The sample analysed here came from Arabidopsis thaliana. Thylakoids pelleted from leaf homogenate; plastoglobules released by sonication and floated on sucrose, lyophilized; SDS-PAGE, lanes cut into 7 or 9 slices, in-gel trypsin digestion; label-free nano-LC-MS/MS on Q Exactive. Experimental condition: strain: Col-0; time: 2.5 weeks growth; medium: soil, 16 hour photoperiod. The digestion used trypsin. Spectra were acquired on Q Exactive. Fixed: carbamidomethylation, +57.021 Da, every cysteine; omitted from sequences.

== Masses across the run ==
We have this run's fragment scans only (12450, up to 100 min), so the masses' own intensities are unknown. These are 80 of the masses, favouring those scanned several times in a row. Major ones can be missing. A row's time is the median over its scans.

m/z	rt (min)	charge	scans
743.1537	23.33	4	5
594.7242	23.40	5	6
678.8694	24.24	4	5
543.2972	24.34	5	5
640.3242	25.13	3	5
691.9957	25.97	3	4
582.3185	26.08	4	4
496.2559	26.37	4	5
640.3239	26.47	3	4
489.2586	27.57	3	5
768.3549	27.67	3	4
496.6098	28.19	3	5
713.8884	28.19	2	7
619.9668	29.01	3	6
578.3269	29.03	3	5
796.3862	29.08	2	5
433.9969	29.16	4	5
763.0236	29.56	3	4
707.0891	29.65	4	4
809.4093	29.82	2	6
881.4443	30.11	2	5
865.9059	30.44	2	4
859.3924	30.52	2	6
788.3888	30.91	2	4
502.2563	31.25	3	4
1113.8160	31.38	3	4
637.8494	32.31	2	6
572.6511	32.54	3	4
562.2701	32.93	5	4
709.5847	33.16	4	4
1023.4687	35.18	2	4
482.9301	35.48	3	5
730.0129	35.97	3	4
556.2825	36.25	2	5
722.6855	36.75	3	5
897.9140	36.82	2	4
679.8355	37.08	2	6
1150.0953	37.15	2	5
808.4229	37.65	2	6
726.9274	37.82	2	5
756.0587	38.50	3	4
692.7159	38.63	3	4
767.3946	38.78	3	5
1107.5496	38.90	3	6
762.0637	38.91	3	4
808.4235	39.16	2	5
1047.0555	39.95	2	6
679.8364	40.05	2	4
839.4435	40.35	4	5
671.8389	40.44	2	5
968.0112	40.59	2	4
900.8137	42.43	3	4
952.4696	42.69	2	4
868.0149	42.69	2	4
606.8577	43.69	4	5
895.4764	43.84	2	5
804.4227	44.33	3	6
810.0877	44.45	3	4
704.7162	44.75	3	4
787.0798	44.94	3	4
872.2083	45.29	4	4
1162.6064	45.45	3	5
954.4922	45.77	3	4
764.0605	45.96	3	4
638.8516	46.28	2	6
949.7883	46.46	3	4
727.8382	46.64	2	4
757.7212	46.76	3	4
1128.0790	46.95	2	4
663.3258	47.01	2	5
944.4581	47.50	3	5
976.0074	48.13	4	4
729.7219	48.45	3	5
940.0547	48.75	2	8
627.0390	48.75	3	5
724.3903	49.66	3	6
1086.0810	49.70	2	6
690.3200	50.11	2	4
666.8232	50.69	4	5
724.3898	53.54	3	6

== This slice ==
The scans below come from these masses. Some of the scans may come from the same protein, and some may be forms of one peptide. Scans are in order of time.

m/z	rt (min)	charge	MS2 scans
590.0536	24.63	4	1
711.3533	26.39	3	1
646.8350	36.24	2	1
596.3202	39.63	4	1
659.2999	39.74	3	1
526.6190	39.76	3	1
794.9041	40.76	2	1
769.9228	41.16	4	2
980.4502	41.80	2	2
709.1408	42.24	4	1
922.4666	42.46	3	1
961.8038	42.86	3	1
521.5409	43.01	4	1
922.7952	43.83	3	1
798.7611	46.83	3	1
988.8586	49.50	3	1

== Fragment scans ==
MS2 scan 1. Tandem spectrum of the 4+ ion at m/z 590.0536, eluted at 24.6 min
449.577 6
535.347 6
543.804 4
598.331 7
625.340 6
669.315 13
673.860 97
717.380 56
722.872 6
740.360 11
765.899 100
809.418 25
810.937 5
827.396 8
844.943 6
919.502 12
Fragment assignments:
| m/z | ion |
|---|---|
| 449.577 | y12³⁺ |
| 625.340 | y11²⁺ |
| 669.315 | b7 |
| 673.860 | y12²⁺ |
| 717.380 | y13²⁺ |
| 740.360 | b8 |
| 765.899 | y14²⁺ |
| 809.418 | y15²⁺ |
| 827.396 | b9 |
| 844.943 | y16²⁺ |
| 919.502 | y8 |
Peptide: PKEDGAAASPSPSSRPASVVQYR, probable, 90%

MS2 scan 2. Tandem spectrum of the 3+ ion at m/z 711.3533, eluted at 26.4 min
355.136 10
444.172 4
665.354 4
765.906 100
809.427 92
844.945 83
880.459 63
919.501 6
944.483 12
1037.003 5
Against scan 1, the neutral mass is about 225.15 Da lighter. Shared peaks include that scan's y8, y14²⁺, y15²⁺ and y16²⁺. Shifted by that mass: that scan's b7 to 444.172 (b5 here).
Fragment assignments:
| m/z | ion |
|---|---|
| 444.172 | b5 |
| 665.354 | y12-NH3²⁺ |
| 765.906 | y14²⁺ |
| 809.427 | y15²⁺ |
| 844.945 | y16²⁺ |
| 880.459 | y17²⁺ |
| 919.501 | y8 |
| 944.483 | y19²⁺ |
Peptide: EDGAAASPSPSSRPASVVQYR, probable, 90%

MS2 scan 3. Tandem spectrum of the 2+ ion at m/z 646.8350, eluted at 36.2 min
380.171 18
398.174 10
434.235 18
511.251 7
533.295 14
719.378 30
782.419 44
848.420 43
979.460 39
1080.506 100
Fragment assignments:
| m/z | ion |
|---|---|
| 533.295 | y5 |
| 719.378 | y6 |
| 848.420 | y7 |
| 979.460 | y8 |
| 1080.506 | y9 |
Peptide: VLTMEWVEGTK, secure, 99%

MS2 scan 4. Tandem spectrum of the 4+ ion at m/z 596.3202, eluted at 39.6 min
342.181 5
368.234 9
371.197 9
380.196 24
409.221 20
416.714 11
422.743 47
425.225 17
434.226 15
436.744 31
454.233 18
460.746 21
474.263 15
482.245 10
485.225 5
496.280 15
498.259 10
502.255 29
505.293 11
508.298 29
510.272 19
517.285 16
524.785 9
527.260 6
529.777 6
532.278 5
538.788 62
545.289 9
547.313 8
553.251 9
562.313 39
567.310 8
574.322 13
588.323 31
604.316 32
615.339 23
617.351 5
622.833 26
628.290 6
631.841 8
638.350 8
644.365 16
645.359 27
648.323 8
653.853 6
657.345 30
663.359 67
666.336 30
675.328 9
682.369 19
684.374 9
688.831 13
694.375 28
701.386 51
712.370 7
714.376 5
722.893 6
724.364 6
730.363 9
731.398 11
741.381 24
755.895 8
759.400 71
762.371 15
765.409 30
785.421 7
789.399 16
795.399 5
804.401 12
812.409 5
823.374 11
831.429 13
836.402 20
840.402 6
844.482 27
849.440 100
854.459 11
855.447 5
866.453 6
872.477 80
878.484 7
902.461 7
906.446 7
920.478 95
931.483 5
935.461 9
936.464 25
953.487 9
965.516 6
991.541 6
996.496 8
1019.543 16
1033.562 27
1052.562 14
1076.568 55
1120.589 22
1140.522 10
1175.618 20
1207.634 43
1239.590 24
Fragment assignments:
| m/z | ion |
|---|---|
| 368.234 | y3 |
| 371.197 | b7-H2O²⁺ |
| 380.196 | b7²⁺ |
| 409.221 | internal-TGHL |
| 425.225 | y7²⁺ |
| 436.744 | b8²⁺ |
| 460.746 | y8²⁺ |
| 474.263 | a4 |
| 485.225 | b4-NH3 |
| 502.255 | b4 |
| 505.293 | y4 |
| 510.272 | b9²⁺ |
| 517.285 | y9²⁺ |
| 529.777 | b10-H2O²⁺ |
| 538.788 | b10²⁺ |
| 562.313 | y5 |
| 588.323 | b11²⁺ |
| 604.316 | y11²⁺ |
| 615.339 | b5 |
| 622.833 | b12-H2O²⁺ |
| 631.841 | b12²⁺ |
| 645.359 | y6-H2O |
| 653.853 | y12²⁺ |
| 663.359 | y6 |
| 666.336 | b13-H2O²⁺ |
| 682.369 | y13²⁺ |
| 722.893 | b14-H2O²⁺ |
| 731.398 | a7 |
| 741.381 | b7-H2O |
| 755.895 | y14²⁺ |
| 759.400 | b7 |
| 831.429 | y7-H2O |
| 844.482 | a8 |
| 849.440 | y7 |
| 854.459 | b8-H2O |
| 855.447 | b8-NH3 |
| 872.477 | b8 |
| 902.461 | y8-H2O |
| 920.478 | y8 |
| 1019.543 | b9 |
| 1033.562 | y9 |
| 1076.568 | b10 |
| 1120.589 | y10 |
| 1175.618 | b11 |
| 1207.634 | y11 |
Peptide: LNHHLSGLFGVSSLAWTGHLVH, secure, 99%

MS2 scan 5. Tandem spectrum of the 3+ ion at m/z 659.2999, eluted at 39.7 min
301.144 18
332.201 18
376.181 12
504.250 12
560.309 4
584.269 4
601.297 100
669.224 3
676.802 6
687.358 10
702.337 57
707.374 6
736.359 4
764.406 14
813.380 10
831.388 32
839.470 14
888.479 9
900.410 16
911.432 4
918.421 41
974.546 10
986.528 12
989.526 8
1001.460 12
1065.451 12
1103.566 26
Fragment assignments:
| m/z | ion |
|---|---|
| 332.201 | b3 |
| 504.250 | y4 |
| 560.309 | b5 |
| 584.269 | y5-NH3 |
| 601.297 | y5 |
| 702.337 | y6 |
| 707.374 | b6 |
| 764.406 | b7 |
| 813.380 | y7-H2O |
| 831.388 | y7 |
| 900.410 | y8-H2O |
| 911.432 | b8 |
| 918.421 | y8 |
| 1001.460 | y9-CH4SO |
| 1065.451 | y9 |
Peptide: LAFLDFGM(ox)M(ox)SETPEEAR, secure, 99%

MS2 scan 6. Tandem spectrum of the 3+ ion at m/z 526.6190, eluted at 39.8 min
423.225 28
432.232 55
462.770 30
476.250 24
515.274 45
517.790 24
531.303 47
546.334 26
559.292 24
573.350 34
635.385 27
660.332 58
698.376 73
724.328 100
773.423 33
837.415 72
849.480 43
Fragment assignments:
| m/z | ion |
|---|---|
| 432.232 | b4 |
| 476.250 | y4 |
| 515.274 | y9-H2O²⁺ |
| 531.303 | b5 |
| 660.332 | y6-CH4SO |
| 724.328 | y6 |
| 773.423 | y7-CH4SO |
| 837.415 | y7 |
Peptide: NFGLVPLLTM(ox)NNTK, probable, 90%

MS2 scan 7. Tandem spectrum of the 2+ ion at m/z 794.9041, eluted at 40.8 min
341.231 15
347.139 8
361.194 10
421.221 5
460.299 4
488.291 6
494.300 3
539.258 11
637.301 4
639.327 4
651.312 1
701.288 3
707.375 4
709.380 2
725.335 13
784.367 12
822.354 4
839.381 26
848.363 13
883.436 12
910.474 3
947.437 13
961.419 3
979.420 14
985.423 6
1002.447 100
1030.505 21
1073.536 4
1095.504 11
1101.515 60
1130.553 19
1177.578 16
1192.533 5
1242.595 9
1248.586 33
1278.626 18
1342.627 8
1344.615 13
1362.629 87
Fragment assignments:
| m/z | ion |
|---|---|
| 488.291 | b4 |
| 539.258 | y4 |
| 725.335 | y5 |
| 822.354 | y6-NH3 |
| 839.381 | y6 |
| 985.423 | y7-NH3 |
| 1002.447 | y7 |
| 1101.515 | y8 |
| 1248.586 | y9 |
| 1344.615 | y10-H2O |
| 1362.629 | y10 |
Peptide: LINFVYNWSYNR, secure, 99%

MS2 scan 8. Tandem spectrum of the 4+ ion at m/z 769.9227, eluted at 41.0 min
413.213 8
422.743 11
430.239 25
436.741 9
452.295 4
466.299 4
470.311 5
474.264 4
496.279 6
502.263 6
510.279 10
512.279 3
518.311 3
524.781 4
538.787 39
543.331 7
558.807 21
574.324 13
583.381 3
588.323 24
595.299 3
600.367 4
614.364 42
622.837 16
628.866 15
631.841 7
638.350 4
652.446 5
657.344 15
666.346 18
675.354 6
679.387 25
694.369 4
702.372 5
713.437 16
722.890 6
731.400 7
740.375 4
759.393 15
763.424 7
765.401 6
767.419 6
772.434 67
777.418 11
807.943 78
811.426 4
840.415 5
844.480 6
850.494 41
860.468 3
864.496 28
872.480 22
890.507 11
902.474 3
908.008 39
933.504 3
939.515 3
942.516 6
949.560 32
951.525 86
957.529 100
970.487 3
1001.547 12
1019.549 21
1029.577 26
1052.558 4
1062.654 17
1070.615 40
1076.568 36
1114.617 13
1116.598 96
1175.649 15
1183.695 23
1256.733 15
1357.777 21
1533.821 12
Against scan 4, this peptide measures about 694.41 Da heavier. The peaks in common include scan 4's b8, b8²⁺, b9, b9²⁺, b10, b10²⁺, b11²⁺ and b12²⁺. Moved by the same mass, divided by the ion's charge: that scan's y3 to 1062.654 (y10 here), y5 to 1256.733 (y12 here), y6 to 1357.777 (y13 here), y7²⁺ to 772.434 (y14²⁺ here), y8²⁺ to 807.943 (y15²⁺ here).
Fragment assignments:
| m/z | ion |
|---|---|
| 413.213 | y4-NH3 |
| 430.239 | y4 |
| 436.741 | b8²⁺ |
| 502.263 | b4 |
| 510.279 | b9²⁺ |
| 538.787 | b10²⁺ |
| 543.331 | y5 |
| 588.323 | b11²⁺ |
| 600.367 | y11²⁺ |
| 614.364 | y6 |
| 622.837 | b12-H2O²⁺ |
| 628.866 | y12²⁺ |
| 631.841 | b12²⁺ |
| 666.346 | b13-H2O²⁺ |
| 675.354 | b13²⁺ |
| 679.387 | y13²⁺ |
| 702.372 | b6 |
| 713.437 | y7 |
| 722.890 | b14-H2O²⁺ |
| 731.400 | a7 |
| 759.393 | b7 |
| 763.424 | y14-H2O²⁺ |
| 767.419 | b15²⁺ |
| 772.434 | y14²⁺ |
| 807.943 | y15²⁺ |
| 844.480 | a8 |
| 850.494 | y8 |
| 860.468 | b16²⁺ |
| 864.496 | y16²⁺ |
| 872.480 | b8 |
| 902.474 | b17-NH3²⁺ |
| 908.008 | y17²⁺ |
| 942.516 | y18-H2O²⁺ |
| 949.560 | y9 |
| 951.525 | y18²⁺ |
| 1001.547 | b9-H2O |
| 1019.549 | b9 |
| 1029.577 | y20²⁺ |
| 1062.654 | y10 |
| 1076.568 | b10 |
| 1175.649 | b11 |
| 1256.733 | y12 |
| 1357.777 | y13 |
| 1533.821 | b15 |
Peptide: LNHHLSGLFGVSSLAWTGHLVHVAIPASR, secure, 99%

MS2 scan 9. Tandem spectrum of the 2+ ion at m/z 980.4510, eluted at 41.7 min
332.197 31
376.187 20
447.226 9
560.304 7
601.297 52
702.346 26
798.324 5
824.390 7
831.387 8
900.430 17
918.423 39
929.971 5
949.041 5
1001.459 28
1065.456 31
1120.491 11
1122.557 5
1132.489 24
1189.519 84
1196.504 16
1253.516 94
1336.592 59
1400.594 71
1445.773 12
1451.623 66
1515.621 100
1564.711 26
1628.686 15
Against scan 5, the neutral mass is about 15.99 Da lighter. Recurring here: scan 5's b3, b5, y5, y6, y7, y8 and y9.
Fragment assignments:
| m/z | ion |
|---|---|
| 332.197 | b3 |
| 376.187 | internal-FLD |
| 447.226 | internal-AFLD |
| 560.304 | b5 |
| 601.297 | y5 |
| 702.346 | y6 |
| 831.387 | y7 |
| 918.423 | y8 |
| 1001.459 | y9-CH4SO |
| 1065.456 | y9 |
| 1189.519 | y11-CH4SO |
| 1196.504 | y10 |
| 1253.516 | y11 |
| 1336.592 | y12-CH4SO |
| 1400.594 | y12 |
| 1451.623 | y13-CH4SO |
| 1515.621 | y13 |
| 1564.711 | y14-CH4SO |
| 1628.686 | y14 |
Peptide: LAFLDFGMM(ox)SETPEEAR, secure, 98%

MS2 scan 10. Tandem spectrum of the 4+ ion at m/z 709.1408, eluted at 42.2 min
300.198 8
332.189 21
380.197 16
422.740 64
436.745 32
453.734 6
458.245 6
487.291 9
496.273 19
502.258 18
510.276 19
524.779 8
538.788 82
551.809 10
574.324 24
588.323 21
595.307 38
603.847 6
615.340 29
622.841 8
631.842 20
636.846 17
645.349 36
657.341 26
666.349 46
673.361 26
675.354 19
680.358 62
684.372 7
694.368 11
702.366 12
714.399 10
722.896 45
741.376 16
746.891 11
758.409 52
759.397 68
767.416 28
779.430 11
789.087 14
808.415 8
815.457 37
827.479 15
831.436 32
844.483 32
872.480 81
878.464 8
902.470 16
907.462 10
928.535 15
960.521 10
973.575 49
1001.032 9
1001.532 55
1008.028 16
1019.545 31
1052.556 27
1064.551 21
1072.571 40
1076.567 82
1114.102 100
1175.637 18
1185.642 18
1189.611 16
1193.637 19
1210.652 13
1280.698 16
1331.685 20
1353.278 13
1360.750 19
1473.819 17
Against scan 8, the neutral mass is about 243.13 Da lighter. The peaks in common include that scan's b9²⁺, b10, b10²⁺, b11, b11²⁺, b12²⁺, b13²⁺ and b15²⁺. Moved by the same mass: scan 8's y5 to 300.198 (y3 here).
Fragment assignments:
| m/z | ion |
|---|---|
| 300.198 | y3 |
| 380.197 | b7²⁺ |
| 436.745 | b8²⁺ |
| 458.245 | internal-SLAW |
| 502.258 | b4 |
| 510.276 | b9²⁺ |
| 538.788 | b10²⁺ |
| 588.323 | b11²⁺ |
| 615.340 | b5 |
| 622.841 | b12-H2O²⁺ |
| 631.842 | b12²⁺ |
| 666.349 | b13-H2O²⁺ |
| 675.354 | b13²⁺ |
| 684.372 | b6-H2O |
| 702.366 | b6 |
| 722.896 | b14-H2O²⁺ |
| 741.376 | b7-H2O |
| 758.409 | b15-H2O²⁺ |
| 759.397 | b7 |
| 767.416 | b15²⁺ |
| 844.483 | a8 |
| 872.480 | b8 |
| 902.470 | b17-NH3²⁺ |
| 1001.532 | b9-H2O |
| 1008.028 | b19²⁺ |
| 1019.545 | b9 |
| 1064.551 | b20²⁺ |
| 1076.567 | b10 |
| 1114.102 | b21²⁺ |
| 1175.637 | b11 |
| 1331.685 | b13-H2O |
| 1360.750 | y26²⁺ |
Peptide: LNHHLSGLFGVSSLAWTGHLVHVAIPA, secure, 99%

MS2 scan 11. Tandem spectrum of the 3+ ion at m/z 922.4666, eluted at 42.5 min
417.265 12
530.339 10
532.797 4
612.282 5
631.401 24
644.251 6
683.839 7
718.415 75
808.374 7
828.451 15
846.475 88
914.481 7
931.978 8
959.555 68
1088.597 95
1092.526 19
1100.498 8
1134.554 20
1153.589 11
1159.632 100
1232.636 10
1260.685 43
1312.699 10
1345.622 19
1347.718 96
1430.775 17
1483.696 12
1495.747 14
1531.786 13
Fragment assignments:
| m/z | ion |
|---|---|
| 530.339 | y4 |
| 718.415 | y6 |
| 828.451 | y7-H2O |
| 846.475 | y7 |
| 931.978 | y17²⁺ |
| 959.555 | y8 |
| 1088.597 | y9 |
| 1159.632 | y10 |
| 1260.685 | y11 |
| 1347.718 | y12 |
Peptide: SLVFNGNGNGPLTM(ox)STAELQSTLELR, probable, 90%

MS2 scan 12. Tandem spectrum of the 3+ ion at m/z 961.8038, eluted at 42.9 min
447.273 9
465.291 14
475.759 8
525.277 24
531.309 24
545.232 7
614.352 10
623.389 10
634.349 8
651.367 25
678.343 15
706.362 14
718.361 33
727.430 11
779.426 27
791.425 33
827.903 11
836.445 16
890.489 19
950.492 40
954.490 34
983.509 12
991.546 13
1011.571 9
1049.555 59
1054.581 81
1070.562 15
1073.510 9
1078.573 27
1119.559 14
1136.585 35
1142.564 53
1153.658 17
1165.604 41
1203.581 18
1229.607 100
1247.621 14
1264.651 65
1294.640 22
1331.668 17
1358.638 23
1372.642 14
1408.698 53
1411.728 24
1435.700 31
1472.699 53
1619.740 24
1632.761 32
Fragment assignments:
| m/z | ion |
|---|---|
| 447.273 | b4-H2O |
| 465.291 | b4 |
| 525.277 | b9²⁺ |
| 531.309 | y4 |
| 651.367 | b5 |
| 678.343 | y5 |
| 706.362 | b12²⁺ |
| 727.430 | y6-CH4SO |
| 779.426 | b6 |
| 791.425 | y6 |
| 827.903 | b14²⁺ |
| 836.445 | b7 |
| 890.489 | y7-CH4SO |
| 950.492 | b8 |
| 954.490 | y7 |
| 991.546 | y8-CH4SO |
| 1049.555 | b9 |
| 1078.573 | y9-CH4SO |
| 1119.559 | b10-NH3 |
| 1136.585 | b10 |
| 1142.564 | y9 |
| 1165.604 | y10-CH4SO |
| 1229.607 | y10 |
| 1247.621 | b11-NH3 |
| 1264.651 | b11 |
| 1294.640 | y11-CH4SO |
| 1358.638 | y11 |
| 1408.698 | y12-CH4SO |
| 1411.728 | b12 |
| 1472.699 | y12 |
| 1619.740 | y13 |
Peptide: HITLWQGNVSQFNESSTYLM(ox)GWLR, secure, 99%

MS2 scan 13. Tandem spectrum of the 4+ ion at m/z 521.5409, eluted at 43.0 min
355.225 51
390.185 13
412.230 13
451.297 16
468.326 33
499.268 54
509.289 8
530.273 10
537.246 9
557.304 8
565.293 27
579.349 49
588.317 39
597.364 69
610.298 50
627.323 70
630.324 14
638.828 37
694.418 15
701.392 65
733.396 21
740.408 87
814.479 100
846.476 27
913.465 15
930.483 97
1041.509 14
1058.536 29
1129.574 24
Fragment assignments:
| m/z | ion |
|---|---|
| 412.230 | y4 |
| 451.297 | b4-NH3 |
| 468.326 | b4 |
| 499.268 | y5 |
| 537.246 | internal-FAQW(kyn) |
| 565.293 | y10²⁺ |
| 579.349 | b5-H2O |
| 597.364 | b5 |
| 610.298 | y6-NH3 |
| 627.323 | y6 |
| 630.324 | y11-NH3²⁺ |
| 638.828 | y11²⁺ |
| 694.418 | b6 |
| 740.408 | y7 |
| 913.465 | y8-NH3 |
| 930.483 | y8 |
| 1041.509 | y9-NH3 |
| 1058.536 | y9 |
| 1129.574 | y10 |
Peptide: QILIEPIFAQW(kyn)IQSAHGK, probable, 90%

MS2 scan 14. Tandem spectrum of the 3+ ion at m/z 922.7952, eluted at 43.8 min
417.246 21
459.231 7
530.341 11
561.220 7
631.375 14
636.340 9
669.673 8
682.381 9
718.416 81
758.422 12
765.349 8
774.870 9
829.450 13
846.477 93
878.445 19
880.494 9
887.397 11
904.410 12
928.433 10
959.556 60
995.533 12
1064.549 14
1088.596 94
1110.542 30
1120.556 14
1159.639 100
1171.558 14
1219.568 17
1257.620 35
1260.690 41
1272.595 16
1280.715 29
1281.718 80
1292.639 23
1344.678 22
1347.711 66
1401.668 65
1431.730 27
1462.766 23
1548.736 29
Fragment assignments:
| m/z | ion |
|---|---|
| 417.246 | y3 |
| 459.231 | internal-PLTM(ox) |
| 631.375 | y5 |
| 718.416 | y6 |
| 829.450 | y7-NH3 |
| 846.477 | y7 |
| 887.397 | b9-NH3 |
| 904.410 | b9 |
| 959.556 | y8 |
| 1088.596 | y9 |
| 1159.639 | y10 |
| 1171.558 | b12 |
| 1260.690 | y11 |
| 1347.711 | y12 |
| 1401.668 | b14-H2O |
Peptide: SLVFNGN(deam)GNGPLTM(ox)STAELQSTLELR, outside chance, 30%; SLVFN(deam)GNGNGPLTM(ox)STAELQSTLELR, outside chance, 30%; SLVFNGNGN(deam)GPLTM(ox)STAELQSTLELR, outside chance, 30%

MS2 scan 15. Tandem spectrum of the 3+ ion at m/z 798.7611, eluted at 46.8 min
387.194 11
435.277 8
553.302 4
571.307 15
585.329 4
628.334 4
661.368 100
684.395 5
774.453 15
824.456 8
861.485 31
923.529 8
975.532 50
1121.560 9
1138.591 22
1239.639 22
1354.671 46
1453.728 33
Fragment assignments:
| m/z | ion |
|---|---|
| 387.194 | b4 |
| 435.277 | y3 |
| 553.302 | b6-H2O |
| 571.307 | b6 |
| 661.368 | y5 |
| 684.395 | b7 |
| 774.453 | y6 |
| 824.456 | b9-H2O |
| 861.485 | y7 |
| 923.529 | b10-H2O |
| 975.532 | y8 |
| 1121.560 | y9-NH3 |
| 1138.591 | y9 |
| 1239.639 | y10 |
| 1354.671 | y11 |
| 1453.728 | y12 |
Peptide: VSEAIALGTVVDTYNSLPEFLR, secure, 99%

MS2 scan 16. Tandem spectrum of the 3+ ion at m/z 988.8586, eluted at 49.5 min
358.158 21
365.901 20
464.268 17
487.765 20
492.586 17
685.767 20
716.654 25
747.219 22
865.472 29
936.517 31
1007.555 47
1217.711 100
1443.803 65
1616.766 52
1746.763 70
Fragment assignments:
| m/z | ion |
|---|---|
| 358.158 | b3 |
| 865.472 | y8 |
| 936.517 | y9 |
| 1007.555 | y10 |
| 1217.711 | y12 |
| 1443.803 | y14 |
Peptide: ELDLSLETIFSSVSPEPIAAASLGQVYK, uncertain, 60%; anything else, uncertain, 40%

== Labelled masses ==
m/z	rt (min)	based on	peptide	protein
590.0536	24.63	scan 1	PKEDGAAASPSPSSRPASVVQYR	ABC1K3
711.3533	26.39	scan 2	EDGAAASPSPSSRPASVVQYR	ABC1K3
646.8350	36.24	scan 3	VLTMEWVEGTK	ABC1K3
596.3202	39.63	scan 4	LNHHLSGLFGVSSLAWTGHLVH	psaB
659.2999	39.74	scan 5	LAFLDFGM(ox)M(ox)SETPEEAR	ABC1K3
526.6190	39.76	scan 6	NFGLVPLLTM(ox)NNTK	ndhF
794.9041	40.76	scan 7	LINFVYNWSYNR	ndhF
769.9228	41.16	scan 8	LNHHLSGLFGVSSLAWTGHLVHVAIPASR	psaB
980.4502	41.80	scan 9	LAFLDFGMM(ox)SETPEEAR	ABC1K3
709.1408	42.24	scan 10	LNHHLSGLFGVSSLAWTGHLVHVAIPA	psaB
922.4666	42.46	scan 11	SLVFNGNGNGPLTM(ox)STAELQSTLELR	ABC1K3
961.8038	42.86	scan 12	HITLWQGNVSQFNESSTYLM(ox)GWLR	psaB
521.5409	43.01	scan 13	QILIEPIFAQW(kyn)IQSAHGK	psaB
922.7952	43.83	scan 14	SLVFNGN(deam)GNGPLTM(ox)STAELQSTLELR (uncertain)	ABC1K3
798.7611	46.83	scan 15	VSEAIALGTVVDTYNSLPEFLR	ABC1K3
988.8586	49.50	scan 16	ELDLSLETIFSSVSPEPIAAASLGQVYK (uncertain)	ABC1K3, if the peptide is right

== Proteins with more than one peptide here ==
- Scans 1, 2, 3, 5, 9, 11, 14 and 15: 6 peptides of Protein ACTIVITY OF BC1 COMPLEX KINASE 3, chloroplastic (ABC1K3, Q9MA15). These scans cover residues 50-72, 331-341, 393-409 and 596-643 of its 711 residues. Scan 16 may belong here too.
- Scans 4, 8, 10, 12 and 13: 5 peptides of Photosystem I P700 chlorophyll a apoprotein A2 (psaB, P56767). These scans cover residues 175-203, 452-469 and 598-621 of its 734 residues.
- Scans 6 and 7: 2 peptides of NAD(P)H-quinone oxidoreductase subunit 5, chloroplastic (ndhF, P56752). These scans cover residues 490-503 and 653-664 of its 746 residues.